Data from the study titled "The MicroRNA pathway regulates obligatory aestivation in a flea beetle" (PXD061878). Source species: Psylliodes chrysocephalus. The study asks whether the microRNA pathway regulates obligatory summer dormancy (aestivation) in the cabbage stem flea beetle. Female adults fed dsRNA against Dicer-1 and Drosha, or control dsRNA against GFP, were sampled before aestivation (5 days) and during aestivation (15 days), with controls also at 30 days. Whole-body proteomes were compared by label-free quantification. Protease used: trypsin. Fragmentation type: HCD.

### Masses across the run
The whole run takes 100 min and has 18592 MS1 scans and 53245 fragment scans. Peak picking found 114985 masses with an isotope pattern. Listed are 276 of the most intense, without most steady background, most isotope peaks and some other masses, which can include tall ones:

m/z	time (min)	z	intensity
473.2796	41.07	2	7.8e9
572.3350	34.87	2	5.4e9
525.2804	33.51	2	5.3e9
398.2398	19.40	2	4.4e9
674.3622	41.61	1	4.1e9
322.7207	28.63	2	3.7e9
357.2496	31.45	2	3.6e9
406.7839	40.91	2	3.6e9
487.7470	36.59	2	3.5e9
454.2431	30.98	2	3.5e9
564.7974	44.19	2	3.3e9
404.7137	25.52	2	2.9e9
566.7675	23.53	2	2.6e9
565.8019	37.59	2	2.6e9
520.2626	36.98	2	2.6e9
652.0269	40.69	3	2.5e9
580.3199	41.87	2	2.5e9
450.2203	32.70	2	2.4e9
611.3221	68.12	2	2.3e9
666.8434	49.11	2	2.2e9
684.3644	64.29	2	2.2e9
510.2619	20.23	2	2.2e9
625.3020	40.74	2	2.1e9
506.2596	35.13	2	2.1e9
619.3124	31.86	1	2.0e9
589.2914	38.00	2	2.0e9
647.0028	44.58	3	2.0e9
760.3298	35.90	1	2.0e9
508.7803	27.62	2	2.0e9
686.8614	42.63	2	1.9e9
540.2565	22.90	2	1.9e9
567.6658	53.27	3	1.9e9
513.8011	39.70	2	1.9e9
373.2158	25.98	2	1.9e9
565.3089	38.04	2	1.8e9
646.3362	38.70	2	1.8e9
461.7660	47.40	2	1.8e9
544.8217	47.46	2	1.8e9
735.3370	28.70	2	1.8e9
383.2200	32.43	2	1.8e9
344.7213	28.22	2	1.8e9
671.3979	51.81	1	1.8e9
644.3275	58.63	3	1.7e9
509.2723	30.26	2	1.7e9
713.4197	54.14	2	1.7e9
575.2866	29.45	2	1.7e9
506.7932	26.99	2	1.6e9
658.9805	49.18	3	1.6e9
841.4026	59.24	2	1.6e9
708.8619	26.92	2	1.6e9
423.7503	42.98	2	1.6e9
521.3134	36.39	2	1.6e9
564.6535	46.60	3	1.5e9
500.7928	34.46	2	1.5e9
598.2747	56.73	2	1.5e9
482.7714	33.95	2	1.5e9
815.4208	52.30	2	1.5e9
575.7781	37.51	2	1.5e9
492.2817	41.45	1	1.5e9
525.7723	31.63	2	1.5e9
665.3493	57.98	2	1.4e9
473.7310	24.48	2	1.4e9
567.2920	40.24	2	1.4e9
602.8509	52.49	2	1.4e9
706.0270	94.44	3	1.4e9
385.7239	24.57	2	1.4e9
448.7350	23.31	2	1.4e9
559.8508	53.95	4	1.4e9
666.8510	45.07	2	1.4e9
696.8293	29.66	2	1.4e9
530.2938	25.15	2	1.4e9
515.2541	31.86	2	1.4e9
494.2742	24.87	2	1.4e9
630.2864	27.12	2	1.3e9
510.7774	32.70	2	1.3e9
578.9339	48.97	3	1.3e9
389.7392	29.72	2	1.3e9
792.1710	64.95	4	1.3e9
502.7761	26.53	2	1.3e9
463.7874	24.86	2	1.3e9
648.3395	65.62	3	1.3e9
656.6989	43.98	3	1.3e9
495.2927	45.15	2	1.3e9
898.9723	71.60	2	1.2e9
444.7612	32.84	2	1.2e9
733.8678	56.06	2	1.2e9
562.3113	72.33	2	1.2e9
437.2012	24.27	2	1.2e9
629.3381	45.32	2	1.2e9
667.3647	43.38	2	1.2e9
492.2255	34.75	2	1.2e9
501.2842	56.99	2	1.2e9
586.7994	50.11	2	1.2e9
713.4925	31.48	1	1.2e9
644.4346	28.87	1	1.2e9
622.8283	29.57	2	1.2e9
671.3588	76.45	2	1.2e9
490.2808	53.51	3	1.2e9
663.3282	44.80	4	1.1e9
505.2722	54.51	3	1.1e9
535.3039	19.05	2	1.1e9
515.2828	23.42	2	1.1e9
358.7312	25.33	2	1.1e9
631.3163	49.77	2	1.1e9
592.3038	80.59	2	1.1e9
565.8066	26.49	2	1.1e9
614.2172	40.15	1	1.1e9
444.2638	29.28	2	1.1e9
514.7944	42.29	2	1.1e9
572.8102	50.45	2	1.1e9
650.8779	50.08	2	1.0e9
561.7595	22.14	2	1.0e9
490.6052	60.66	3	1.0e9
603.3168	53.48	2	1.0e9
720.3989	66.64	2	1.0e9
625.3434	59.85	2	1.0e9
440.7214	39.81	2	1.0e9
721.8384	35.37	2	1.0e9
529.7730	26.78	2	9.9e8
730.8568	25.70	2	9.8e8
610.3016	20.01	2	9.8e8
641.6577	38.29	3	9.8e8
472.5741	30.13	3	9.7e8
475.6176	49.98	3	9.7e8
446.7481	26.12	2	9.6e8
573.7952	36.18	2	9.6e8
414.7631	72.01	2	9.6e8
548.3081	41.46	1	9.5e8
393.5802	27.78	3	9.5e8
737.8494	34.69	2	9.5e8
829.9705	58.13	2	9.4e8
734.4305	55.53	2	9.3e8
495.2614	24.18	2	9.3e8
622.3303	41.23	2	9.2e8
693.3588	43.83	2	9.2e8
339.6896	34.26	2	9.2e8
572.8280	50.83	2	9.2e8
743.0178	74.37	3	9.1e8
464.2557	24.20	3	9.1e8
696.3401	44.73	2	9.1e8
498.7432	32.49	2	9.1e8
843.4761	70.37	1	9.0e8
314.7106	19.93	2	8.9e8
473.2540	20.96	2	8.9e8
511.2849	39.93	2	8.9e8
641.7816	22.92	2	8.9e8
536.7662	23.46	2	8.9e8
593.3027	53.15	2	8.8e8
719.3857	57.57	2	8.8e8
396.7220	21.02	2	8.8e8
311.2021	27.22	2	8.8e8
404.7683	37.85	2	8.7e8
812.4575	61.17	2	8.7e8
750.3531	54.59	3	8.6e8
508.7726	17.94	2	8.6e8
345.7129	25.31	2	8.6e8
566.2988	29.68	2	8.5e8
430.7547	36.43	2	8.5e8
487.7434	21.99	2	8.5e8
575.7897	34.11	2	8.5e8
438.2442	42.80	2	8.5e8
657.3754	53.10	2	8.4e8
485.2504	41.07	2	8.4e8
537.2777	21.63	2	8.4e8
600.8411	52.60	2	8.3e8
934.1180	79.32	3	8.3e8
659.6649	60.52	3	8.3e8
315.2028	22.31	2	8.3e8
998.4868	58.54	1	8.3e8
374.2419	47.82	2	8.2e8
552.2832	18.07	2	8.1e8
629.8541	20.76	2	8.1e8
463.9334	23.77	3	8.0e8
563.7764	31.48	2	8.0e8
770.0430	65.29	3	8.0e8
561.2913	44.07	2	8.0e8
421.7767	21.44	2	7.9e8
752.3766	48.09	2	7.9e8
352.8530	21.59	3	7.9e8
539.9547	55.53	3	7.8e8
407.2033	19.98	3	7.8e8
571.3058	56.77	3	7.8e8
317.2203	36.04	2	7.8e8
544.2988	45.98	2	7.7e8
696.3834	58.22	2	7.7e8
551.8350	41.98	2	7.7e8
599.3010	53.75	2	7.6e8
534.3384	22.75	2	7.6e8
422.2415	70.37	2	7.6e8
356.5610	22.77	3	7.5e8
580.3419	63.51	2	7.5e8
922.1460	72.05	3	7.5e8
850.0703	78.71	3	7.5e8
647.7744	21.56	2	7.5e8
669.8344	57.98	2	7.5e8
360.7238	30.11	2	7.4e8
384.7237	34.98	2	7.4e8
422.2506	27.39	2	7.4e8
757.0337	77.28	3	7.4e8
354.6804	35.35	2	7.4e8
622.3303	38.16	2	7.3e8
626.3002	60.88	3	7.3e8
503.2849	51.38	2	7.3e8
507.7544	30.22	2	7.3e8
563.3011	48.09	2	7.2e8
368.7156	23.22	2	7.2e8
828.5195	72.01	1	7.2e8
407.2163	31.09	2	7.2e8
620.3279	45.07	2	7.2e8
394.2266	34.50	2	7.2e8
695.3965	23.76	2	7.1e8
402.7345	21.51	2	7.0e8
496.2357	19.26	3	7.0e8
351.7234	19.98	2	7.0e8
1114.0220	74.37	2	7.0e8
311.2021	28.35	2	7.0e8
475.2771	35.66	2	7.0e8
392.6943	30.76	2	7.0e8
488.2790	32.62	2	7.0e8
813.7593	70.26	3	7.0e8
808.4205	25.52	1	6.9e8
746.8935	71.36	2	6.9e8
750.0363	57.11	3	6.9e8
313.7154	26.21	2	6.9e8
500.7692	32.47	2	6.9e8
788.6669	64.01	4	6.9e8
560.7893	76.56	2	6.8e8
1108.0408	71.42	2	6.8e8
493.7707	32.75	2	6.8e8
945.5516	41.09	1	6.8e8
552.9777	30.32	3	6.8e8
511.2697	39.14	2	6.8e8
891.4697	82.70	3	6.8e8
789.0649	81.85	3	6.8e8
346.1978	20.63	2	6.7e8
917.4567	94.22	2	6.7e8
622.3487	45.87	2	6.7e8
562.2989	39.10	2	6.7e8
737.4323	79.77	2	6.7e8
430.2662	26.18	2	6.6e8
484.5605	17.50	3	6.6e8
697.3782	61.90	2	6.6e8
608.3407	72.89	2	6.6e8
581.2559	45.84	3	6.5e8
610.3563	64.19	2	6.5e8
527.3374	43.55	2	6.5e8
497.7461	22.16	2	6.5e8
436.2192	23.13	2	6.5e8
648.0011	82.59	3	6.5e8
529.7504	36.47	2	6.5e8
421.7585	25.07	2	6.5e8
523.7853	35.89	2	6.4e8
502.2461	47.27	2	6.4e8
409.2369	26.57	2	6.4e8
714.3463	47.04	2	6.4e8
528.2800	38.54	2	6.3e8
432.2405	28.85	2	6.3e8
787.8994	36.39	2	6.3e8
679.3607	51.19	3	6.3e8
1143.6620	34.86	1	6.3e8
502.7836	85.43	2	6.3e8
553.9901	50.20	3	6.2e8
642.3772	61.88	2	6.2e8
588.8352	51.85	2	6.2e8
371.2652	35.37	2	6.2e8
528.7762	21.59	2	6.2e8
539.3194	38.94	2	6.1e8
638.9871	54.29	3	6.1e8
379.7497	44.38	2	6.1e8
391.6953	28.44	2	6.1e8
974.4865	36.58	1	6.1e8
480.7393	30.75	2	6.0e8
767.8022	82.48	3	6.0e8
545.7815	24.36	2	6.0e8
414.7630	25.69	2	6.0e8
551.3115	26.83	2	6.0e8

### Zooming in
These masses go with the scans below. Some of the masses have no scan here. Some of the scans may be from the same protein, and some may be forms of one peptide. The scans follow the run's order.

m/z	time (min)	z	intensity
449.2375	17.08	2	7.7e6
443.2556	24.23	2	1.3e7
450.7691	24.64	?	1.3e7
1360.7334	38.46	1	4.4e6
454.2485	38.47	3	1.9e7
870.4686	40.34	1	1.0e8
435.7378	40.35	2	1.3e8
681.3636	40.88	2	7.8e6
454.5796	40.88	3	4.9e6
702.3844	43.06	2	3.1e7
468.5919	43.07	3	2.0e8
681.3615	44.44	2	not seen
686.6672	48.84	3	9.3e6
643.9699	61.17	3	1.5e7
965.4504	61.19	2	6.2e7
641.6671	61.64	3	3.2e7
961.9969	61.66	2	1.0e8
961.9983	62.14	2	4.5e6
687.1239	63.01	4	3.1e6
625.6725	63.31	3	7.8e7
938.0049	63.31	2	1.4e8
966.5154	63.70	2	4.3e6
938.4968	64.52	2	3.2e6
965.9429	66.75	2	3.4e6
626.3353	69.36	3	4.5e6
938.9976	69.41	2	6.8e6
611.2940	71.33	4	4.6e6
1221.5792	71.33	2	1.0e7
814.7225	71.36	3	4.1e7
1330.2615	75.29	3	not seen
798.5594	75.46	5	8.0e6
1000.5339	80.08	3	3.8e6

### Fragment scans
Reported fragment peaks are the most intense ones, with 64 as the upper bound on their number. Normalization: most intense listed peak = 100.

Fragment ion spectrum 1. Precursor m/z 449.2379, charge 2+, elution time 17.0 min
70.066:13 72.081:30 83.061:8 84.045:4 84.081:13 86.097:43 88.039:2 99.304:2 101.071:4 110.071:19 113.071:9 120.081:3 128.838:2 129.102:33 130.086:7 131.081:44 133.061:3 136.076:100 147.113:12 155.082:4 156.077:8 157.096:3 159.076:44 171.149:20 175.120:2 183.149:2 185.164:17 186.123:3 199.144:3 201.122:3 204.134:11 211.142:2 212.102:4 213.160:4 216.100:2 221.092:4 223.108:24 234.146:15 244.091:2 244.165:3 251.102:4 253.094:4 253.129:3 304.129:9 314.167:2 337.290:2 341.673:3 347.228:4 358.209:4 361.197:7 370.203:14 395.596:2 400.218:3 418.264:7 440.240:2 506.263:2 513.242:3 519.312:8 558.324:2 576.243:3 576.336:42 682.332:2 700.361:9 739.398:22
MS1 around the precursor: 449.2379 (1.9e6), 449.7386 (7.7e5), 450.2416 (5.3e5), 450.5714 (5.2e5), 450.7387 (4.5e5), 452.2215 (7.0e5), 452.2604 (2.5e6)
Fragment annotation:
147.11: y1 +K
234.15: y2 +S
347.23: y3 +L
418.26: y4 +A
519.31: y5 +T
576.34: y6 +G
739.40: y7 +Y
370.20: y7²⁺
159.08: b2 +AS
129.10: y1-H2O
130.09: y1-NH3
201.12: y4-NH3²⁺
558.32: y6-H2O
361.20: y7-H2O²⁺
304.13: b3-H2O
131.08: a2
221.09: int. YG
223.11: int. SY-CO
251.10: int. SY
84.08: Imm-K-NH3
86.10: Imm-L/I
136.08: Imm-Y
Ranked matches:
1. ASYGTALSK (very high, 99%)
Protein: transketolase (PSYICH_LOCUS14143, A0A9P0DD90)

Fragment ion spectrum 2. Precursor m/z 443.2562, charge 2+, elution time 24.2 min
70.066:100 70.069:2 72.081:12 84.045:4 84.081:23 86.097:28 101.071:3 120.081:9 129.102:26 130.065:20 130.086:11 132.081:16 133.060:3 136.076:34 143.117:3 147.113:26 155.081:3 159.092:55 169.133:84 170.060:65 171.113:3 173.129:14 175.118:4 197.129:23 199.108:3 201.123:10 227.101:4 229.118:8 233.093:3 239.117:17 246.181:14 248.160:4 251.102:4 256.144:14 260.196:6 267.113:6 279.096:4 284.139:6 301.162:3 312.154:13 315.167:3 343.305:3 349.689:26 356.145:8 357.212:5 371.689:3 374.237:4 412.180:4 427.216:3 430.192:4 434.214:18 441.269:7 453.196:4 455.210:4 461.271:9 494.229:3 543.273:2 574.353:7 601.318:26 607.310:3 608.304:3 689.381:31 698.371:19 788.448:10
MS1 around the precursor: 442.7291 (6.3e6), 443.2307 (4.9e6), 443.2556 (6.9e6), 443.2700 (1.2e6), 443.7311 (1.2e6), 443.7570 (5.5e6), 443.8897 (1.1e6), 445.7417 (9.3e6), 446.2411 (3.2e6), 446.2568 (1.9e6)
Fragment annotation:
147.11: y1 +K
260.20: y2 +I
374.24: y3 +N
461.27: y4 +S
574.35: y5 +I
689.38: y6 +D
788.45: y7 +V
197.13: b2 +PV
312.15: b3 +D
129.10: y1-H2O
130.09: y1-NH3
357.21: y3-NH3
608.30: b6-H2O
169.13: a2
173.13: int. IS-CO
201.12: int. IS
229.12: int. DI
315.17: int. ISN
430.19: int. DISN
70.07: Imm-P
72.08: Imm-V
84.08: Imm-K-NH3
86.10: Imm-L/I
Ranked matches:
1. PVDISNIK (very high, 99%)
Protein: transketolase (PSYICH_LOCUS14143, A0A9P0DD90)

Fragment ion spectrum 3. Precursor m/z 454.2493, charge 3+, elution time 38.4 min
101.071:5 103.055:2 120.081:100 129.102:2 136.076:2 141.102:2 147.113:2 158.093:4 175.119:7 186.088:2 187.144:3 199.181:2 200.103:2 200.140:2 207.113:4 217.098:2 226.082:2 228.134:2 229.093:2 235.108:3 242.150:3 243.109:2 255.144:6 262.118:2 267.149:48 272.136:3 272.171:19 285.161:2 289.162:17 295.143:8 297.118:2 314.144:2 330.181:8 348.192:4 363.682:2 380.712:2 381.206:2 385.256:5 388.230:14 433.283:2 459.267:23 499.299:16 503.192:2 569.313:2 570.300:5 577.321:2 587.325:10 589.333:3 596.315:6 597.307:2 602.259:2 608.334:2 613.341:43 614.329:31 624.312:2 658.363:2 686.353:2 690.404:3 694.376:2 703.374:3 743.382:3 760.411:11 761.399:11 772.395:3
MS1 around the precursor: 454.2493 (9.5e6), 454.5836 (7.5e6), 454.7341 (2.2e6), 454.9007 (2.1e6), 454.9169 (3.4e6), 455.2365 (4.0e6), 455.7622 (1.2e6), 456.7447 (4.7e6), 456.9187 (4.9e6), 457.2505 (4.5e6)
Fragment annotation:
175.12: y1 +R
289.16: y3 +GG
388.23: y4 +V
459.27: y5 +A
587.33: y6 +Q
658.36: y7 +A
235.11: b2 +FS
348.19: b3 +I
589.33: b5 +IQ
703.37: b6 +N
158.09: y1-NH3
272.14: y3-NH3
570.30: y6-NH3
217.10: b2-H2O
330.18: b3-H2O
686.35: b6-NH3
207.11: a2
186.09: int. NA
200.10: int. AQ
228.13: int. AVG
242.15: int. IQ
243.11: int. QN
314.14: int. QNA
101.07: Imm-Q
120.08: Imm-F
Ranked matches:
1. FSIIQNAQAVGGR (very high, 99%)
Protein: transketolase (PSYICH_LOCUS14143, A0A9P0DD90)

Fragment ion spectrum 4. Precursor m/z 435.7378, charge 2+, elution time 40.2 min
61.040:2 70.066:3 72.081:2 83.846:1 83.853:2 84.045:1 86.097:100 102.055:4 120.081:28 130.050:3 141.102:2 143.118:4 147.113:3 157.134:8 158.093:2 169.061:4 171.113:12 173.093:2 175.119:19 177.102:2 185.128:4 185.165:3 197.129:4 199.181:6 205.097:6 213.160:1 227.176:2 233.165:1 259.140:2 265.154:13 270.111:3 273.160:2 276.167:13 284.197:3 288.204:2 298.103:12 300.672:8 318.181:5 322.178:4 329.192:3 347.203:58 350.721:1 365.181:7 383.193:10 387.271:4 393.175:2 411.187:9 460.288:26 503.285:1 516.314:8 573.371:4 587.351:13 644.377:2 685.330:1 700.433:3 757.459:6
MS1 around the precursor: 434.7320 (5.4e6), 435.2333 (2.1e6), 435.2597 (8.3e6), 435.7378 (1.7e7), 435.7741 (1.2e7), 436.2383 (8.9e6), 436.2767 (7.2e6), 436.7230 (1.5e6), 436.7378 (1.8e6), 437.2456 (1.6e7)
Fragment annotation:
175.12: y1 +R
276.17: y2 +T
347.20: y3 +A
460.29: y4 +L
573.37: y5 +L
169.06: b2 +[Gln->pyro-Glu]-QG
298.10: b3 +E
411.19: b4 +L
158.09: y1-NH3
259.14: y2-NH3
329.19: y3-H2O
393.18: b4-H2O
84.05: a1
270.11: a3
383.19: a4
157.13: int. LA-CO
173.09: int. AT
185.13: int. LA
199.18: int. LL-CO
227.18: int. LL
86.10: Imm-L/I
102.06: Imm-E
Ranked matches:
1. [Gln->pyro-Glu]-QGELLATR (very high, 99%)
Protein: transketolase (PSYICH_LOCUS14143, A0A9P0DD90)

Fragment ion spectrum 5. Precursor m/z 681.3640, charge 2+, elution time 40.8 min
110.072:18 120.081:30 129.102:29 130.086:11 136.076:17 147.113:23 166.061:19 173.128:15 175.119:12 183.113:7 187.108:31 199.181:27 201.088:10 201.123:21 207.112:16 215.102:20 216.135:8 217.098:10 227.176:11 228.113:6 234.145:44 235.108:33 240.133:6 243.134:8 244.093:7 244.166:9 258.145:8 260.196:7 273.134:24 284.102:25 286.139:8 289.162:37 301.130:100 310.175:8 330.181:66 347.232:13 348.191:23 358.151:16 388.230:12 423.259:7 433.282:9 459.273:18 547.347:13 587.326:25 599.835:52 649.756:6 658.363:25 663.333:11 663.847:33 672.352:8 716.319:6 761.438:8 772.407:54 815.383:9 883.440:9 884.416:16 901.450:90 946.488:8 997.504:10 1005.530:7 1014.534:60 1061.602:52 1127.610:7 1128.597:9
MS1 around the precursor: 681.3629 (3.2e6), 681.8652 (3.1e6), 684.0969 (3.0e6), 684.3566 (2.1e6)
Against scan 3, the neutral mass is about 0.99 Da heavier. Shared peaks include that scan's b2, b3, y1, y3, y4, y6 and y7.
Fragment annotation:
175.12: y1 +R
289.16: y3 +GG
388.23: y4 +V
587.33: y6 +QA
658.36: y7 +A
772.41: y8 +N
901.45: y9 +Q[Deamidated]
1014.53: y10 +I
1127.61: y11 +I
235.11: b2 +FS
348.19: b3 +I
884.42: y9-NH3
997.50: y10-NH3
217.10: b2-H2O
330.18: b3-H2O
207.11: a2
672.35: prec-H2O²⁺
173.13: int. SI-CO
183.11: int. SI-H2O
199.18: int. II-CO
201.12: int. SI
227.18: int. II
243.13: int. IQ[Deamidated]
244.09: int. Q[Deamidated]N
120.08: Imm-F
Ranked matches:
1. FSIIQ[Deamidated]NAQAVGGR (very high, 98%)
Protein: transketolase (PSYICH_LOCUS14143, A0A9P0DD90)

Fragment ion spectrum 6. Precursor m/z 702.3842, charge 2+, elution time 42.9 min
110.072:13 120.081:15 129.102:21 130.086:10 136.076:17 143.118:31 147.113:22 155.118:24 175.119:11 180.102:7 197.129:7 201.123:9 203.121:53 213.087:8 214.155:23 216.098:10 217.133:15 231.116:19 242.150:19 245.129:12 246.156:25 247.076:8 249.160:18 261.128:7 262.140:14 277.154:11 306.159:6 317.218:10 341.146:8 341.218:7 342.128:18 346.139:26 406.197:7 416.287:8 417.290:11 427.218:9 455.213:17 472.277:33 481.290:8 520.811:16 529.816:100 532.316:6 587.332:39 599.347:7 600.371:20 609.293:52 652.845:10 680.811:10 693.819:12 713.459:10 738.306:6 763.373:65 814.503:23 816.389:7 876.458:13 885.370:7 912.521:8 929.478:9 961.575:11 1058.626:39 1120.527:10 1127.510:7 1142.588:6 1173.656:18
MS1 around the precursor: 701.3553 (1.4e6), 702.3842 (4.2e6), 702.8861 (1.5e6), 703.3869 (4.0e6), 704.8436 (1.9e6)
Fragment annotation:
147.11: y1 +K
262.14: y2 +D
472.28: y4 +PI
600.37: y5 +K
713.46: y6 +I
814.50: y7 +T
961.58: y8 +F
481.29: y8²⁺
1058.63: y9 +P
529.82: y9²⁺
1173.66: y10 +D
587.33: y10²⁺
652.85: y11²⁺ +M
231.12: b2 +VM
346.14: b3 +D
129.10: y1-H2O
130.09: y1-NH3
520.81: y9-H2O²⁺
203.12: a2
213.09: int. DP
217.13: int. PF-CO
245.13: int. PF
247.08: int. MD
120.08: Imm-F
Ranked matches:
1. VMDPFTIKPIDK (very high, 99%)
Protein: transketolase (PSYICH_LOCUS14143, A0A9P0DD90)

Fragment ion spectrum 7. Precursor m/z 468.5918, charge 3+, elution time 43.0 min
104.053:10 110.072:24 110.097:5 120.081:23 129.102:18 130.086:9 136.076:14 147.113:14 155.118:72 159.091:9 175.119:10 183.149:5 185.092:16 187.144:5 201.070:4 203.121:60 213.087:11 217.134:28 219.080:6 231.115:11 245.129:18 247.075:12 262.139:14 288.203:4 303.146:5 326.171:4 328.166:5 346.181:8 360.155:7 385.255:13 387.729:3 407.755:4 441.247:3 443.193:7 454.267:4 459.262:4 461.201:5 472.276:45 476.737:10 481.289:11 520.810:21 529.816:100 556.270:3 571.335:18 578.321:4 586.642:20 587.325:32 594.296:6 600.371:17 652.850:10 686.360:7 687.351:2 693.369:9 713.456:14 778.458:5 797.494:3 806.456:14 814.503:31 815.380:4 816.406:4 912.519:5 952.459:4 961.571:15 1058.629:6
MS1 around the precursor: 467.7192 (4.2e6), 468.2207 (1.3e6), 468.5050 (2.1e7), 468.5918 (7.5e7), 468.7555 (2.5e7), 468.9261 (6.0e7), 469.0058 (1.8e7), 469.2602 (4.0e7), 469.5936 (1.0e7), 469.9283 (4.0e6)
The same neutral mass as scan 6, at another charge and at about the same time. Recurring here: scan 6's y6, y7, y8, y8²⁺, y9, y9²⁺, y10²⁺ and y11²⁺.
Fragment annotation:
147.11: y1 +K
262.14: y2 +D
472.28: y4 +PI
600.37: y5 +K
713.46: y6 +I
814.50: y7 +T
407.76: y7²⁺
961.57: y8 +F
481.29: y8²⁺
1058.63: y9 +P
529.82: y9²⁺
587.33: y10²⁺ +D
652.85: y11²⁺ +M
231.12: b2 +VM
443.19: b4 +DP
129.10: y1-H2O
130.09: y1-NH3
454.27: y4-H2O
520.81: y9-H2O²⁺
578.32: y10-H2O²⁺
203.12: a2
185.09: int. DP-CO
213.09: int. DP
217.13: int. PF-CO
219.08: int. MD-CO
245.13: int. PF
247.08: int. MD
326.17: int. PID
360.16: int. DPF
459.26: int. PFTI
461.20: int. DPFT
104.05: Imm-M
120.08: Imm-F
Ranked matches:
1. VMDPFTIKPIDK (very high, 99%)
Protein: transketolase (PSYICH_LOCUS14143, A0A9P0DD90)

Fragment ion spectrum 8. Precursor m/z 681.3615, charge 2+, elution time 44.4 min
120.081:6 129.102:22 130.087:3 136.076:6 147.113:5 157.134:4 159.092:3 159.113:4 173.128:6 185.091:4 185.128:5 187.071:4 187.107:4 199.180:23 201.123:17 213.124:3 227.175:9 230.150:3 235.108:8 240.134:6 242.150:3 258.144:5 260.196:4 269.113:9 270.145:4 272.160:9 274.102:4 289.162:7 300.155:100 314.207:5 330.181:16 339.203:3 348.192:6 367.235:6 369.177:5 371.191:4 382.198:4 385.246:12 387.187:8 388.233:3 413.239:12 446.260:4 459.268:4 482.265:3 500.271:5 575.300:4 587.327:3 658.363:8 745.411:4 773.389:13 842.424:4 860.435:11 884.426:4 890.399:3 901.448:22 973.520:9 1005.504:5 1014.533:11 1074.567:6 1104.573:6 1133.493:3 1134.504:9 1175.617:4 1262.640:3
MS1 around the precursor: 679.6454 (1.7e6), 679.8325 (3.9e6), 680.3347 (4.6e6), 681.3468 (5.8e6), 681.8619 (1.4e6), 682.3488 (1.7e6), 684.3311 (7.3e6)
The same precursor as scan 5, but 4 min later. A modification may sit on another residue here, which would move the fragments between the two sites. Recurring here: that scan's b2, b3, y3, y4, y6, y7, y9 and y10.
Fragment annotation:
289.16: y3 +GGR
388.23: y4 +V
459.27: y5 +A
587.33: y6 +Q
658.36: y7 +A
773.39: y8 +N[Deamidated]
901.45: y9 +Q
1014.53: y10 +I
235.11: b2 +FS
348.19: b3 +I
884.43: y9-NH3
330.18: b3-H2O
314.21: int. SII
120.08: Imm-F
Ranked matches:
1. FSIIQN[Deamidated]AQAVGGR (very high, 99%)
Protein: transketolase (PSYICH_LOCUS14143, A0A9P0DD90)

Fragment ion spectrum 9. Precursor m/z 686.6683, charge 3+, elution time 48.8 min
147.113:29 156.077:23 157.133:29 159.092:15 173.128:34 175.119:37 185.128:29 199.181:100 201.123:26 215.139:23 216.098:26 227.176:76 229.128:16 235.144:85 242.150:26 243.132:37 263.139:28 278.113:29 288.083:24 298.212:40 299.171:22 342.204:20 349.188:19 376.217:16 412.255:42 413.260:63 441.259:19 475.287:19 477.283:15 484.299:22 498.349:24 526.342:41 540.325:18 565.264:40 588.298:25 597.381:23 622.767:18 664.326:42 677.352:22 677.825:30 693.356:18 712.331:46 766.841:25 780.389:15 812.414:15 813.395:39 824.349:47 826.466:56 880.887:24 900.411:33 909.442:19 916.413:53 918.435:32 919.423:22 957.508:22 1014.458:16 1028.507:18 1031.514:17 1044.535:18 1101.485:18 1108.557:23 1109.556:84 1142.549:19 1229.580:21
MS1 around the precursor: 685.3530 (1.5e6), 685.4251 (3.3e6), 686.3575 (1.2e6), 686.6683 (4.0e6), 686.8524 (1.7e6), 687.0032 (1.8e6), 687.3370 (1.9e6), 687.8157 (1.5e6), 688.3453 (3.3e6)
Fragment annotation:
147.11: y1 +K
477.28: y4 +AMK
693.36: y6 +SE
1028.51: y9 +STF
1142.55: y10 +N
1229.58: y11 +S
766.84: y14²⁺ +GDM
824.35: y15²⁺ +D
880.89: y16²⁺ +L
916.41: y17²⁺ +A
227.18: b2 +IL
298.21: b3 +A
199.18: a2
288.08: int. DGD
Ranked matches:
1. ILALDGDMSNSTFSEAMKK (very high, 99%)
Protein: transketolase (PSYICH_LOCUS14143, A0A9P0DD90)

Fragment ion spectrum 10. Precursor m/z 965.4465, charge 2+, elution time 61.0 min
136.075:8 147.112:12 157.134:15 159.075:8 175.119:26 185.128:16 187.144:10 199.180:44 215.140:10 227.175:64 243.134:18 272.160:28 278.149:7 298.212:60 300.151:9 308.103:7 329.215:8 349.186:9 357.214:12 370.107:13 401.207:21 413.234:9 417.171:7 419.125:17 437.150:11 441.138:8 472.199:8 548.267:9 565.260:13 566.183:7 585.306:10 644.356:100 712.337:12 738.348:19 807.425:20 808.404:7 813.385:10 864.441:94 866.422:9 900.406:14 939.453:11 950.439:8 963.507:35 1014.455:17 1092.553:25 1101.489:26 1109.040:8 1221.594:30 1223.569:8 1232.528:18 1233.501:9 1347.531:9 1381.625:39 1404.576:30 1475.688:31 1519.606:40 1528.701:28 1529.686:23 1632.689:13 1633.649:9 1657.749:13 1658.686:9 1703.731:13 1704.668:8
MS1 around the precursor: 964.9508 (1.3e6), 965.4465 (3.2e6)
Against scan 9, the neutral mass is about 128.10 Da lighter. The peaks in common include that scan's b2, b3 and y1. Moved by the same mass: that scan's y4 to 349.19 (y3 here), y6 to 565.26 (y5 here), y9 to 900.41 (y8 here), y10 to 1014.46 (y9 here), y11 to 1101.49 (y10 here).
Fragment annotation:
147.11: y1 +K
278.15: y2 +M
349.19: y3 +A
565.26: y5 +SE
712.34: y6 +F
813.39: y7 +T
900.41: y8 +S
1014.46: y9 +N
1101.49: y10 +S
1232.53: y11 +M
1404.58: y13 +GD
1519.61: y14 +D
1632.69: y15 +L
1703.73: y16 +A
227.18: b2 +IL
298.21: b3 +A
199.18: a2
419.13: int. DGDM
Ranked matches:
1. ILALDGDMSNSTFSEAMK (very high, 99%)
Protein: transketolase (PSYICH_LOCUS14143, A0A9P0DD90)

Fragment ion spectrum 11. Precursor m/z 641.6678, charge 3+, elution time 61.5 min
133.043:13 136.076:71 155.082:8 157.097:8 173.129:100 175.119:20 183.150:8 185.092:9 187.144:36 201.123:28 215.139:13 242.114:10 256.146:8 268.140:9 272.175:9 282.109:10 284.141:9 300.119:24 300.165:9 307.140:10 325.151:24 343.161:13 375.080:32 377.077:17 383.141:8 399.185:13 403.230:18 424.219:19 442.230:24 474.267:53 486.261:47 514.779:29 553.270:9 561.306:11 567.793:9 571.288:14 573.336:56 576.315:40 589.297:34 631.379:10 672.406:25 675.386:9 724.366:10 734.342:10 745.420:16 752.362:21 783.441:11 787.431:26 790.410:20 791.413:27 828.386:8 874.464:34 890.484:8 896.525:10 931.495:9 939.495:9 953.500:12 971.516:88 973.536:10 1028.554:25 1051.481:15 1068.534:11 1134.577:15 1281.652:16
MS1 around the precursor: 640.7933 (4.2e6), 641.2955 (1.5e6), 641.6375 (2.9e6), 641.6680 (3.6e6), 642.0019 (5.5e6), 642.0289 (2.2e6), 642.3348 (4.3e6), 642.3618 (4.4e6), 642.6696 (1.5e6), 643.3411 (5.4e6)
Fragment annotation:
175.12: y1 +R
403.23: y3 +VE
474.27: y4 +A
573.34: y5 +V
672.41: y6 +V
787.43: y7 +D
874.46: y8 +S
971.52: y9 +P
486.26: y9²⁺
1134.58: y10 +Y
567.79: y10²⁺
1281.65: y11 +F
201.12: b2 +SI
442.23: b5 +PGS
953.50: y9-H2O
424.22: b5-H2O
173.13: a2
155.08: int. PG
157.10: int. PS-CO
185.09: int. PS
242.11: int. PGS
282.11: int. PSD-H2O
300.12: int. PSD
343.16: int. PGST
399.19: int. PSDV
589.30: int. PGSTVF
136.08: Imm-Y
Ranked matches:
1. SIPGSTVFYPSDVVAVER (very high, 99%)
Protein: transketolase (PSYICH_LOCUS14143, A0A9P0DD90)

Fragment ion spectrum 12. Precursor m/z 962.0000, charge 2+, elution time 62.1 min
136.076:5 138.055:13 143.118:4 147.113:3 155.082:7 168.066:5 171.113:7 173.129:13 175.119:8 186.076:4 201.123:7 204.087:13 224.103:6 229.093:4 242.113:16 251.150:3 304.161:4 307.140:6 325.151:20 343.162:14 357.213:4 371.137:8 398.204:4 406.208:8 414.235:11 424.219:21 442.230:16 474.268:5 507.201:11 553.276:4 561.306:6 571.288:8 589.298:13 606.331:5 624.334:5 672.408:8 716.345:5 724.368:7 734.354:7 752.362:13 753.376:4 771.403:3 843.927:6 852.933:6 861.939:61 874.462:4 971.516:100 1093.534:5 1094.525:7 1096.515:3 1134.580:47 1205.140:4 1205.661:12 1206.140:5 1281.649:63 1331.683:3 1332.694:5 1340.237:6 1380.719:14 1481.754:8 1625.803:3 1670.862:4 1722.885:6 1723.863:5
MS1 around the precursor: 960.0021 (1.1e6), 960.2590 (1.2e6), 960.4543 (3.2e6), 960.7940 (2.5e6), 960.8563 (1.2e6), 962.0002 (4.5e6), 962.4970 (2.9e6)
The same neutral mass as scan 11, at another charge. Recurring here: that scan's b5, y1, y4, y6, y8, y9, y10 and y11.
Fragment annotation:
175.12: y1 +R
304.16: y2 +E
474.27: y4 +AV
672.41: y6 +VV
874.46: y8 +SD
971.52: y9 +P
1134.58: y10 +Y
1281.65: y11 +F
1380.72: y12 +V
1481.75: y13 +T
1625.80: y15 +GS
1722.89: y16 +P
861.94: y16²⁺
201.12: b2 +SI
442.23: b5 +PGS
852.93: y16-H2O²⁺
424.22: b5-H2O
624.33: b7-H2O
771.40: b8-H2O
173.13: a2
414.24: a5
143.12: int. VA-CO
155.08: int. PG
171.11: int. VA
224.10: int. PGS-H2O
242.11: int. PGS
343.16: int. PGST
589.30: int. PGSTVF
136.08: Imm-Y
Ranked matches:
1. SIPGSTVFYPSDVVAVER (very high, 99%)
Protein: transketolase (PSYICH_LOCUS14143, A0A9P0DD90)

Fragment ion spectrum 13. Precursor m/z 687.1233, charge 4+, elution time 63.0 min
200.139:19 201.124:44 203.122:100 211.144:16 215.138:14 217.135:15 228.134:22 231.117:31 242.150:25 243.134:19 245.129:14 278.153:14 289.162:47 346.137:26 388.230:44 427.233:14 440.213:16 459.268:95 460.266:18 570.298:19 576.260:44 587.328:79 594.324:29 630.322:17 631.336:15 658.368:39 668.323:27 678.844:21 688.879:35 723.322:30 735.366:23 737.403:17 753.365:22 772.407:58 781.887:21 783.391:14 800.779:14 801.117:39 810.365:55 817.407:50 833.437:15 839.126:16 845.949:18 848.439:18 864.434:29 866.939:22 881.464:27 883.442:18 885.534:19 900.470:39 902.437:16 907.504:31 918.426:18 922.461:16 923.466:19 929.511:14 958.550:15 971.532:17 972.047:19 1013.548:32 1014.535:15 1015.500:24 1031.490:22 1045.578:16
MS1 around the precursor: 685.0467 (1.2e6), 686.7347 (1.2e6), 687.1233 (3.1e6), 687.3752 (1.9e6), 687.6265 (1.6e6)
Relative to scan 3, this peptide measures about 1384.74 Da heavier. Shared peaks include scan 3's y3, y4, y5, y6 and y7.
Fragment annotation:
289.16: y3 +GGR
388.23: y4 +V
459.27: y5 +A
587.33: y6 +Q
658.37: y7 +A
772.41: y8 +N
900.47: y9 +Q
1013.55: y10 +I
907.50: y17²⁺
971.53: y18²⁺ +K
800.78: y22³⁺
839.13: y23³⁺ +D
231.12: b2 +VM
346.14: b3 +D
570.30: y6-NH3
883.44: y9-NH3
203.12: a2
201.12: int. SI
211.14: int. PI
215.14: int. TI
217.14: int. PF-CO
228.13: int. AVG
242.15: int. IQ
245.13: int. PF
427.23: int. IQNA
801.12: y22³⁺ isotope
Ranked matches:
1. VMDPFTIKPIDKFSIIQNAQAVGGR (very high, 99%)
Protein: transketolase (PSYICH_LOCUS14143, A0A9P0DD90)

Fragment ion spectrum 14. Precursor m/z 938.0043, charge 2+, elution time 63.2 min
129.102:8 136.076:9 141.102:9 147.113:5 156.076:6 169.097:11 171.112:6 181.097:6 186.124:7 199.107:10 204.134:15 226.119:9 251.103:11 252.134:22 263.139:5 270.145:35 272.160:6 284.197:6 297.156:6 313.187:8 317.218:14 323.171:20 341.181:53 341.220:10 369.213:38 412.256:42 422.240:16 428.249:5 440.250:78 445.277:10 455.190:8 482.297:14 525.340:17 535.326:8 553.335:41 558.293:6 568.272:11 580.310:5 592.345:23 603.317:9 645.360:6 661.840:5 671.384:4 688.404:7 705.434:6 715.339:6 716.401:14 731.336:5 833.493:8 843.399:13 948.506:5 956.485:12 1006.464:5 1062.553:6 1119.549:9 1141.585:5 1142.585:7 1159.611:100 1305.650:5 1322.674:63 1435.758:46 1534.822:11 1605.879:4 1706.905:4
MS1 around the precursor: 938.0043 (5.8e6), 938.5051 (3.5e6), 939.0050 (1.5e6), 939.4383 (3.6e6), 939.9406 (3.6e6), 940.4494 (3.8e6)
Fragment annotation:
147.11: y1 +K
204.13: y2 +G
317.22: y3 +I
445.28: y4 +Q
592.35: y5 +F
705.43: y6 +I
833.49: y7 +Q
948.51: y8 +D
1062.55: y9 +N
1159.61: y10 +P
580.31: y10²⁺
1322.67: y11 +Y
661.84: y11²⁺
1435.76: y12 +I
1534.82: y13 +V
1706.91: y15 +TA
169.10: b2 +AP
270.15: b3 +T
341.18: b4 +A
440.25: b5 +V
553.34: b6 +I
716.40: b7 +Y
129.10: y1-H2O
186.12: y2-H2O
428.25: y4-NH3
688.40: y6-NH3
1142.59: y10-NH3
1305.65: y11-NH3
252.13: b3-H2O
323.17: b4-H2O
422.24: b5-H2O
535.33: b6-H2O
141.10: a2
313.19: a4
412.26: a5
525.34: a6
171.11: int. AV
181.10: int. PT-H2O
199.11: int. PT
272.16: int. TAV
284.20: int. AVI
369.21: int. PTAV
455.19: int. PNDQ
482.30: int. PTAVI
568.27: int. PNDQI
645.36: int. PTAVIY
715.34: int. PNDQIF
136.08: Imm-Y
Ranked matches:
1. APTAVIYPNDQIFQIGK (very high, 99%)
Protein: transketolase (PSYICH_LOCUS14143, A0A9P0DD90)

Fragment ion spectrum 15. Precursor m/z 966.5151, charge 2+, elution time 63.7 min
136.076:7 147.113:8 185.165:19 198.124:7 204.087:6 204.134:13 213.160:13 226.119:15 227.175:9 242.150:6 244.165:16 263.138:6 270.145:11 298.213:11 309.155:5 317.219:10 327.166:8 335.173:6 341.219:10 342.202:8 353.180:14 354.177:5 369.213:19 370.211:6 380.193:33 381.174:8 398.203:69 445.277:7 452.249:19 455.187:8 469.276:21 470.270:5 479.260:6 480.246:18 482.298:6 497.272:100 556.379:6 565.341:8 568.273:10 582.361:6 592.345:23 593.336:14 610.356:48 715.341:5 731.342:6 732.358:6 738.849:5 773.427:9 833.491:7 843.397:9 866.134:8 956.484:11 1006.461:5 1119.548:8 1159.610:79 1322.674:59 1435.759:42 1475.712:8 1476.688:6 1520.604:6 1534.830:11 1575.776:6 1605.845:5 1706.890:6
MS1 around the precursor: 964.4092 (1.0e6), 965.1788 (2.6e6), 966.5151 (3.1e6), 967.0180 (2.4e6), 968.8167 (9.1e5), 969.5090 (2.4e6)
Fragment annotation:
147.11: y1 +K
204.13: y2 +G
317.22: y3 +I
445.28: y4 +Q
592.35: y5 +F
833.49: y7 +QI
1159.61: y10 +PND
1322.67: y11 +Y
1435.76: y12 +I
1534.83: y13 +V
226.12: b2 +[Carbamidomethyl]-AP
327.17: b3 +T
398.20: b4 +A
497.27: b5 +V
610.36: b6 +I
309.16: b3-H2O
380.19: b4-H2O
479.26: b5-H2O
198.12: a2
370.21: a4
469.28: a5
582.36: a6
185.17: int. VI-CO
213.16: int. VI
242.15: int. QI
270.15: int. PTA
369.21: int. PTAV
455.19: int. PNDQ
482.30: int. PTAVI
568.27: int. PNDQI
715.34: int. PNDQIF
136.08: Imm-Y
Ranked matches:
1. [Carbamidomethyl]-APTAVIYPNDQIFQIGK (low, 40%)
Protein: transketolase (PSYICH_LOCUS14143, A0A9P0DD90), if the peptide is right

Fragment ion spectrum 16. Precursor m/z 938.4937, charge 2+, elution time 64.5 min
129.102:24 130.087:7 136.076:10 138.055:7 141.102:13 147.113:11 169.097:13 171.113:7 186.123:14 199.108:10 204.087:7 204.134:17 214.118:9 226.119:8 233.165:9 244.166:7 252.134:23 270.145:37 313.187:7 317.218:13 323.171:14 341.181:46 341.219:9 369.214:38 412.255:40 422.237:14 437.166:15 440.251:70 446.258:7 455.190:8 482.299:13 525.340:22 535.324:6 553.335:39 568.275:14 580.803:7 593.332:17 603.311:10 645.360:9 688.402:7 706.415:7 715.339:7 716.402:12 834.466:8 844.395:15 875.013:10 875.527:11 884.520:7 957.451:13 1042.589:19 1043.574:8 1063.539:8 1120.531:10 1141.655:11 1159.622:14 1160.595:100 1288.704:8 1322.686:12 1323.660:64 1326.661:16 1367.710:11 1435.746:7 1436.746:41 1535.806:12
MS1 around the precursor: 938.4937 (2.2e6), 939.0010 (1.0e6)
Relative to scan 14, the neutral mass is about 0.98 Da heavier. Shared peaks include that scan's b3, b4, b5, b6, b7, y1, y2 and y3. Shifted by that mass: that scan's y4 to 446.26, y5 to 593.33, y6 to 706.42, y7 to 834.47, y9 to 1063.54.
Fragment annotation:
147.11: y1 +K
204.13: y2 +G
317.22: y3 +I
446.26: y4 +Q[Deamidated]
593.33: y5 +F
706.42: y6 +I
834.47: y7 +Q
1063.54: y9 +ND
1160.60: y10 +P
580.80: y10²⁺
1323.66: y11 +Y
1436.75: y12 +I
1535.81: y13 +V
169.10: b2 +AP
270.15: b3 +T
341.18: b4 +A
440.25: b5 +V
553.34: b6 +I
716.40: b7 +Y
129.10: y1-H2O
130.09: y1-NH3
186.12: y2-H2O
252.13: b3-H2O
323.17: b4-H2O
422.24: b5-H2O
535.32: b6-H2O
141.10: a2
313.19: a4
412.26: a5
525.34: a6
688.40: a7
171.11: int. AV
199.11: int. PT
369.21: int. PTAV
455.19: int. PNDQ
482.30: int. PTAVI
568.28: int. PNDQI
645.36: int. PTAVIY
715.34: int. PNDQIF
136.08: Imm-Y
Ranked matches:
1. APTAVIYPNDQIFQ[Deamidated]IGK (very high, 99%)
Protein: transketolase (PSYICH_LOCUS14143, A0A9P0DD90)

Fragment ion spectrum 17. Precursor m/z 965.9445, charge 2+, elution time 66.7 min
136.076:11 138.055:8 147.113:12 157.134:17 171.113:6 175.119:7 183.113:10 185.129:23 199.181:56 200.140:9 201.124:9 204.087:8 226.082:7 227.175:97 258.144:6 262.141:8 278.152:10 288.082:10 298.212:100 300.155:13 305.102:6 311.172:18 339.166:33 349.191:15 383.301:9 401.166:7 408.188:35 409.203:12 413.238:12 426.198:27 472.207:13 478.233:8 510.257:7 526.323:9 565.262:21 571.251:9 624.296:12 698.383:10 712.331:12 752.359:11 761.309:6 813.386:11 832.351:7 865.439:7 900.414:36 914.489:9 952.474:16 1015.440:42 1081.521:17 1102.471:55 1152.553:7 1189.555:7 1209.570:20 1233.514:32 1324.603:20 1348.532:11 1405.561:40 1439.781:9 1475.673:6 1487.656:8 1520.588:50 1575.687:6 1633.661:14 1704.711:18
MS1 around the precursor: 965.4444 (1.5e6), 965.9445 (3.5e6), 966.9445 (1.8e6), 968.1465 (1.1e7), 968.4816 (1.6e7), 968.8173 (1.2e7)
Against scan 10, the neutral mass is about 1.00 Da heavier. Shared peaks include that scan's b3, y1, y2, y3, y5, y6, y7 and y8. Shifted by that mass: scan 10's y9 to 1015.44, y10 to 1102.47, y11 to 1233.51, y13 to 1405.56, y14 to 1520.59.
Fragment annotation:
147.11: y1 +K
278.15: y2 +M
349.19: y3 +A
478.23: y4 +E
565.26: y5 +S
712.33: y6 +F
813.39: y7 +T
900.41: y8 +S
1015.44: y9 +N[Deamidated]
1102.47: y10 +S
1233.51: y11 +M
1348.53: y12 +D
1405.56: y13 +G
1520.59: y14 +D
1633.66: y15 +L
1704.71: y16 +A
227.18: b2 +IL
298.21: b3 +A
526.32: b5 +LD
199.18: a2
157.13: int. LA-CO
185.13: int. LA
288.08: int. DGD
300.16: int. ALD
401.17: int. LDGD
413.24: int. LALD
Ranked matches:
1. ILALDGDMSN[Deamidated]STFSEAMK (very high, 99%)
Protein: transketolase (PSYICH_LOCUS14143, A0A9P0DD90)

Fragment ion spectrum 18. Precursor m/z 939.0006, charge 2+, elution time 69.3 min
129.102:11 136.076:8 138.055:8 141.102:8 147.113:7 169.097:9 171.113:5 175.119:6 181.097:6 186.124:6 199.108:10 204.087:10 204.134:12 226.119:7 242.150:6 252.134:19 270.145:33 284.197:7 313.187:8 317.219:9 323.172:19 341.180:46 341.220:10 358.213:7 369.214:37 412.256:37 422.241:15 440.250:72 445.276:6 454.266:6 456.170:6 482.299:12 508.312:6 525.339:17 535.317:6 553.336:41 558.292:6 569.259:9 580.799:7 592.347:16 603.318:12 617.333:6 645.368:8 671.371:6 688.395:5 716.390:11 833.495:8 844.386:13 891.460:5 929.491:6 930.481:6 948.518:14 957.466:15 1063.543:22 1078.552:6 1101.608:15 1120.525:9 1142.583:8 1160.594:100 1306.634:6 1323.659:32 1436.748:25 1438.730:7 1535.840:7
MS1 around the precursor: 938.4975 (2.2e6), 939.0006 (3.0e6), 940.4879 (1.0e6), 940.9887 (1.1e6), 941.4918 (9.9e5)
Fragment annotation:
147.11: y1 +K
204.13: y2 +G
317.22: y3 +I
445.28: y4 +Q
592.35: y5 +F
833.50: y7 +QI
948.52: y8 +D
1063.54: y9 +N[Deamidated]
1160.59: y10 +P
580.80: y10²⁺
1323.66: y11 +Y
1436.75: y12 +I
169.10: b2 +AP
270.15: b3 +T
341.18: b4 +A
440.25: b5 +V
553.34: b6 +I
716.39: b7 +Y
129.10: y1-H2O
186.12: y2-H2O
688.40: y6-NH3
1142.58: y10-H2O
1306.63: y11-NH3
252.13: b3-H2O
323.17: b4-H2O
422.24: b5-H2O
535.32: b6-H2O
141.10: a2
242.15: a3
313.19: a4
412.26: a5
525.34: a6
929.49: prec-H2O²⁺
171.11: int. AV
181.10: int. PT-H2O
199.11: int. PT
284.20: int. AVI
369.21: int. PTAV
456.17: int. PN[Deamidated]DQ
482.30: int. PTAVI
569.26: int. PN[Deamidated]DQI
136.08: Imm-Y
Ranked matches:
1. APTAVIYPN[Deamidated]DQIFQIGK via the M+1 peak (high, 90%)
Protein: transketolase (PSYICH_LOCUS14143, A0A9P0DD90)

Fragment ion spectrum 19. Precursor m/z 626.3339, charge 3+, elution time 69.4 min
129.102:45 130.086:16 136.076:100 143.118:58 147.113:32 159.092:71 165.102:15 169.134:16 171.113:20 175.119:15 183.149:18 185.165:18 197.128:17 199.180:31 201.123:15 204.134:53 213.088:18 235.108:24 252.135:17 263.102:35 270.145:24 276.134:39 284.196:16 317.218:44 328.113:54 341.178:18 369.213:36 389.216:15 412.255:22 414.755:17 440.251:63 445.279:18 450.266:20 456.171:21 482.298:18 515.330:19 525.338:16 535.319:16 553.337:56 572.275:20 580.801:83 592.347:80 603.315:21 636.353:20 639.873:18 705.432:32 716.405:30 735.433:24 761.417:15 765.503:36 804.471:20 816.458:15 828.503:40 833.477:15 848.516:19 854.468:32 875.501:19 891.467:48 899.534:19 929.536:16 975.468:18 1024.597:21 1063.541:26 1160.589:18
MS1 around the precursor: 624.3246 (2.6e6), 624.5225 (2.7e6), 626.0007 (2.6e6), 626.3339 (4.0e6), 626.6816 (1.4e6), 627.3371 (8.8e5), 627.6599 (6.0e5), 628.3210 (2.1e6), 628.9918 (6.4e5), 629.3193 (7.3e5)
Fragment annotation:
147.11: y1 +K
204.13: y2 +G
317.22: y3 +I
445.28: y4 +Q
592.35: y5 +F
705.43: y6 +I
833.48: y7 +Q
1063.54: y9 +N[Deamidated]D
1160.59: y10 +P
580.80: y10²⁺
854.47: y15²⁺
270.15: b3 +APT
341.18: b4 +A
440.25: b5 +V
553.34: b6 +I
716.41: b7 +Y
129.10: y1-H2O
130.09: y1-NH3
816.46: y7-NH3
252.14: b3-H2O
535.32: b6-H2O
412.26: a5
525.34: a6
143.12: int. AV-CO
171.11: int. AV
213.09: int. PN[Deamidated]
276.13: int. FQ
284.20: int. AVI
328.11: int. PN[Deamidated]D
369.21: int. PTAV
389.22: int. QIF
456.17: int. PN[Deamidated]DQ
482.30: int. PTAVI
136.08: Imm-Y
Ranked matches:
1. APTAVIYPN[Deamidated]DQIFQIGK via the M+1 peak (high, 85%)
Protein: transketolase (PSYICH_LOCUS14143, A0A9P0DD90)

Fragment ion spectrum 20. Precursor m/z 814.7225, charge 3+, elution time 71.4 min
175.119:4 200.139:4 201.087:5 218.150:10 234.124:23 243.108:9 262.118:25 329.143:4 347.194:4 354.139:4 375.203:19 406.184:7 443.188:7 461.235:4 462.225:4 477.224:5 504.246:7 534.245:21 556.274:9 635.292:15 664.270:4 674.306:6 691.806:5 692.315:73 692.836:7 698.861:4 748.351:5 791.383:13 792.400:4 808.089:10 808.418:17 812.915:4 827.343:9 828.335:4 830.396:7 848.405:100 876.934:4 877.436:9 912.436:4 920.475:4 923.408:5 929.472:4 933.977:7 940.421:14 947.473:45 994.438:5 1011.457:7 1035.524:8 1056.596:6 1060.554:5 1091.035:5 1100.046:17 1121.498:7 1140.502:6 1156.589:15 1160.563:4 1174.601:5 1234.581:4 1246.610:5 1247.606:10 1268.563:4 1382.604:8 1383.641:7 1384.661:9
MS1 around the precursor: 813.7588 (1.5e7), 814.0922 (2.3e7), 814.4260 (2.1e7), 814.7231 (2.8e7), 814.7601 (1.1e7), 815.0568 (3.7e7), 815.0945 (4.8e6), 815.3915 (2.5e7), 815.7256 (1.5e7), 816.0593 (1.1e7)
Fragment annotation:
175.12: y1 +R
406.18: y3 +AC[Carbamidomethyl]
477.22: y4 +A
534.25: y5 +G
635.29: y6 +T
692.32: y7 +G
791.38: y8 +V
848.41: y9 +G
947.47: y10 +V
1060.55: y11 +L
1174.60: y12 +N
808.42: y16²⁺
1091.04: y20²⁺
262.12: b2 +NF
375.20: b3 +I
504.25: b4 +E
664.27: b5 +C[Carbamidomethyl]
827.34: b6 +Y
940.42: b7 +I
1011.46: b8 +A
1140.50: b9 +E
1268.56: b10 +Q
1382.60: b11 +N
674.31: y7-H2O
830.40: y9-H2O
1156.59: y12-H2O
994.44: b8-NH3
234.12: a2
201.09: int. AE
243.11: int. QN
329.14: int. AEQ
443.19: int. AEQN
Ranked matches:
1. NFIEC[Carbamidomethyl]YIAEQNLVGVGTGAAC[Carbamidomethyl]R (very high, 99%)
Protein: transketolase (PSYICH_LOCUS14143, A0A9P0DD90)

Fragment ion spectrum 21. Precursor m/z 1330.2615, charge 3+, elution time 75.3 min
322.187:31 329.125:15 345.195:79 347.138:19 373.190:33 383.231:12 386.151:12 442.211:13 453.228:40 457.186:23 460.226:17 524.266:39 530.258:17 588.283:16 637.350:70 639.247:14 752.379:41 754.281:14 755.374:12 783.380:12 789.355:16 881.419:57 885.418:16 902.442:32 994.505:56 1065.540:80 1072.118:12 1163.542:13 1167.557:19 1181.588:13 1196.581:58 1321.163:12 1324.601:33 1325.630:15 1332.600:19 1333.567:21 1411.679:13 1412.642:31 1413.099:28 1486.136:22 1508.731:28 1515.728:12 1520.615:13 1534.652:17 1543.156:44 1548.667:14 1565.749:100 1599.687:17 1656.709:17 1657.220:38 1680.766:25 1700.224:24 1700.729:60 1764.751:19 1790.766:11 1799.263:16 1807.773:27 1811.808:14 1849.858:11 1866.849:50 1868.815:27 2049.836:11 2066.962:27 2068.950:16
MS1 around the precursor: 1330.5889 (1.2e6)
Fragment annotation:
322.19: y2 +FR
453.23: y3 +M
524.27: y4 +A
637.35: y5 +L
752.38: y6 +D
881.42: y7 +E
994.51: y8 +L
1065.54: y9 +A
1196.58: y10 +M
1411.68: y12 +SQ
1508.73: y13 +P
1565.75: y14 +G
783.38: y14²⁺
1680.77: y15 +D
1866.85: y17 +GE
2066.96: y19 +SI
1332.60: y25²⁺
1486.14: y27²⁺ +FC[Carbamidomethyl]
1543.16: y28²⁺ +N
1599.69: y29²⁺ +I
1656.71: y30²⁺ +N
1700.22: y31²⁺ +S
1807.77: y33²⁺ +SQ
373.19: b4
460.23: b5 +S
588.28: b6 +Q
789.36: b8 +SN
902.44: b9 +I
1163.54: b11 +NF
1764.75: b16
1534.65: y28-NH3²⁺
1799.26: y33-NH3²⁺
442.21: b5-H2O
885.42: b9-NH3
345.20: a4
347.14: int. SQM
1657.22: y30²⁺ isotope
1700.73: y31²⁺ isotope
Ranked matches:
1. MGAISQSNINFC[Carbamidomethyl]GSHC[Carbamidomethyl]GVSIGEDGPSQMALEDLAMFR via the M+2 peak (very high, 99%)
Protein: transketolase (PSYICH_LOCUS14143, A0A9P0DD90)

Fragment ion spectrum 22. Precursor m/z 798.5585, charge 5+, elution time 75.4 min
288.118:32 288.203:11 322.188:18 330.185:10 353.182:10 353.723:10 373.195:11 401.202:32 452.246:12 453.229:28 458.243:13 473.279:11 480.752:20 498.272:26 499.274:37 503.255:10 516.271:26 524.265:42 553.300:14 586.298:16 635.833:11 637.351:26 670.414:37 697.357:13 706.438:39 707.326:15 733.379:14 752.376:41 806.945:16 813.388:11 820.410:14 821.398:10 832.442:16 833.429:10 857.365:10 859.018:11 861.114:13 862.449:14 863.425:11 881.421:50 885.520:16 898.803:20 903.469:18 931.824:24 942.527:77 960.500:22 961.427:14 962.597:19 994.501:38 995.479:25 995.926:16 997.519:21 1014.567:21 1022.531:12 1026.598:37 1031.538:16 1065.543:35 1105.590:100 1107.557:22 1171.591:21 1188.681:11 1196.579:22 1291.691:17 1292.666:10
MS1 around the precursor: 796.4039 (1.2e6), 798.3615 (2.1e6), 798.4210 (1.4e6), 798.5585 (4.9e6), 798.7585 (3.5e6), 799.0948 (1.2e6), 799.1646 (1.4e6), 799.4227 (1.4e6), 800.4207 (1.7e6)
Fragment annotation:
322.19: y2 +FR
453.23: y3 +M
524.27: y4 +A
637.35: y5 +L
752.38: y6 +D
881.42: y7 +E
994.50: y8 +L
1065.54: y9 +A
1196.58: y10 +M
373.20: b4
995.93: b19-NH3²⁺
Ranked matches:
1. MGAISQSNINFC[Carbamidomethyl]GSHC[Carbamidomethyl]GVSIGEDGPSQMALEDLAMFR via the M+2 peak (moderate, 75%)
2. MGAISQSNIN[Deamidated]FC[Carbamidomethyl]GSHC[Carbamidomethyl]GVSIGEDGPSQMALEDLAMFR via the M+1 peak (very low, 5%)
3. MGAISQSN[Deamidated]INFC[Carbamidomethyl]GSHC[Carbamidomethyl]GVSIGEDGPSQMALEDLAMFR via the M+1 peak (very low, 5%)
Protein: transketolase (PSYICH_LOCUS14143, A0A9P0DD90)

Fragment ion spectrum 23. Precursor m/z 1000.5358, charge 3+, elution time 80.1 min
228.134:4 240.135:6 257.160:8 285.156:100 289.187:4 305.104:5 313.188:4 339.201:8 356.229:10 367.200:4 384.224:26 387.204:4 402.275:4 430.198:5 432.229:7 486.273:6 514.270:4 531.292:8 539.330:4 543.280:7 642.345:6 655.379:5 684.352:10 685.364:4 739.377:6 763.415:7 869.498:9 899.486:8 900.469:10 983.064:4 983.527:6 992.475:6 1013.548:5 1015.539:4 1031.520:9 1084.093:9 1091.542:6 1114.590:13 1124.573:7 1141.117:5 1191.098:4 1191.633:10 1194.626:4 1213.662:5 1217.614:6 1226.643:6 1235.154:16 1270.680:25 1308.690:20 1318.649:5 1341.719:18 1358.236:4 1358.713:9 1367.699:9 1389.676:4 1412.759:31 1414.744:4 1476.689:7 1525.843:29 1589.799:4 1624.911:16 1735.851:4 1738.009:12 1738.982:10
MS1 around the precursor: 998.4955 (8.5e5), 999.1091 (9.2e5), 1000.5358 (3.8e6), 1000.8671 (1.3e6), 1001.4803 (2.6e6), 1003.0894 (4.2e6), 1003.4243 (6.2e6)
Fragment annotation:
289.19: y3 +AAK
402.28: y4 +L
900.47: y8
1013.55: y9 +L
1114.59: y10 +T
1213.66: y11 +V
1270.68: y12 +G
1341.72: y13 +A
1412.76: y14 +A
1525.84: y15 +I
1624.91: y16 +V
1738.01: y17 +L
869.50: y17²⁺
983.06: y19²⁺ +QV
1084.09: y21²⁺ +SD
1141.12: y22²⁺ +N
1191.63: y23²⁺ +T
1235.15: y24²⁺ +S
1308.69: y25²⁺ +F
1358.24: y26²⁺ +V
285.16: b3 +ANV
384.22: b4 +V
531.29: b5 +F
1226.64: y24-NH3²⁺
367.20: b4-NH3
514.27: b5-NH3
257.16: a3
356.23: a4
228.13: int. QV
313.19: int. NVV
387.20: int. MLAA
Ranked matches:
1. ANVVFSTNSDQVLVIAAGVTLHETMLAAK (very high, 99%)
Protein: transketolase (PSYICH_LOCUS14143, A0A9P0DD90)

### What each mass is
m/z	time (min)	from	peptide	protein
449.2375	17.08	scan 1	ASYGTALSK	transketolase (A0A9P0DD90)
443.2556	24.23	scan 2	PVDISNIK	transketolase (A0A9P0DD90)
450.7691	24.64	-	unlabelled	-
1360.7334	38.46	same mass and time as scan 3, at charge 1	FSIIQNAQAVGGR	transketolase (A0A9P0DD90)
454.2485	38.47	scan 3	FSIIQNAQAVGGR	transketolase (A0A9P0DD90)
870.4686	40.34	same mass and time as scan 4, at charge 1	[Gln->pyro-Glu]-QGELLATR	transketolase (A0A9P0DD90)
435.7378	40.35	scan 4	[Gln->pyro-Glu]-QGELLATR	transketolase (A0A9P0DD90)
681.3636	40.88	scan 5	FSIIQ[Deamidated]NAQAVGGR	transketolase (A0A9P0DD90)
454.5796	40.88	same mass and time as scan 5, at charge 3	FSIIQ[Deamidated]NAQAVGGR	transketolase (A0A9P0DD90)
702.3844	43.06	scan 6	VMDPFTIKPIDK	transketolase (A0A9P0DD90)
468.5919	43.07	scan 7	VMDPFTIKPIDK	transketolase (A0A9P0DD90)
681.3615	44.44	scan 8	FSIIQN[Deamidated]AQAVGGR	transketolase (A0A9P0DD90)
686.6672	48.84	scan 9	ILALDGDMSNSTFSEAMKK	transketolase (A0A9P0DD90)
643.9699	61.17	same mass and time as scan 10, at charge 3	ILALDGDMSNSTFSEAMK	transketolase (A0A9P0DD90)
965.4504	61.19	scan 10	ILALDGDMSNSTFSEAMK	transketolase (A0A9P0DD90)
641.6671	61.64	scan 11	SIPGSTVFYPSDVVAVER	transketolase (A0A9P0DD90)
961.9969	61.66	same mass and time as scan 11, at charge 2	SIPGSTVFYPSDVVAVER	transketolase (A0A9P0DD90)
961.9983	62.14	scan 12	SIPGSTVFYPSDVVAVER	transketolase (A0A9P0DD90)
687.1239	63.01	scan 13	VMDPFTIKPIDKFSIIQNAQAVGGR	transketolase (A0A9P0DD90)
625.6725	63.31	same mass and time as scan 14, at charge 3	APTAVIYPNDQIFQIGK	transketolase (A0A9P0DD90)
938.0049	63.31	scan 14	APTAVIYPNDQIFQIGK	transketolase (A0A9P0DD90)
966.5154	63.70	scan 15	[Carbamidomethyl]-APTAVIYPNDQIFQIGK (only a guess)	transketolase (A0A9P0DD90), if the peptide is right
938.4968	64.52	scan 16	APTAVIYPNDQIFQ[Deamidated]IGK	transketolase (A0A9P0DD90)
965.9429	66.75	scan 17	ILALDGDMSN[Deamidated]STFSEAMK	transketolase (A0A9P0DD90)
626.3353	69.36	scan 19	APTAVIYPN[Deamidated]DQIFQIGK via the M+1 peak	transketolase (A0A9P0DD90)
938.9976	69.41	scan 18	APTAVIYPN[Deamidated]DQIFQIGK via the M+1 peak	transketolase (A0A9P0DD90)
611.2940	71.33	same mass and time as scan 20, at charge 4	NFIEC[Carbamidomethyl]YIAEQNLVGVGTGAAC[Carbamidomethyl]R	transketolase (A0A9P0DD90)
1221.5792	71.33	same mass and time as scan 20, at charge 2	NFIEC[Carbamidomethyl]YIAEQNLVGVGTGAAC[Carbamidomethyl]R	transketolase (A0A9P0DD90)
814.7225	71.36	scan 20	NFIEC[Carbamidomethyl]YIAEQNLVGVGTGAAC[Carbamidomethyl]R	transketolase (A0A9P0DD90)
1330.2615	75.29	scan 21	MGAISQSNINFC[Carbamidomethyl]GSHC[Carbamidomethyl]GVSIGEDGPSQMALEDLAMFR via the M+2 peak	transketolase (A0A9P0DD90)
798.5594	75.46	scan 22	MGAISQSNINFC[Carbamidomethyl]GSHC[Carbamidomethyl]GVSIGEDGPSQMALEDLAMFR via the M+2 peak (uncertain)	transketolase (A0A9P0DD90)
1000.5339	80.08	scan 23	ANVVFSTNSDQVLVIAAGVTLHETMLAAK	transketolase (A0A9P0DD90)

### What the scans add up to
- Scans 1, 2, 3, 4, 5, 6, 7, 8, 9, 10, 11, 12, 13, 14, 16, 17, 18, 19, 20, 21, 22 and 23: 13 peptides of transketolase (PSYICH_LOCUS14143, A0A9P0DD90). These scans cover residues 295-302, 311-327, 335-353, 357-378, 401-455, 474-519 and 530-554 of its 621 residues. Scan 15 may belong here too.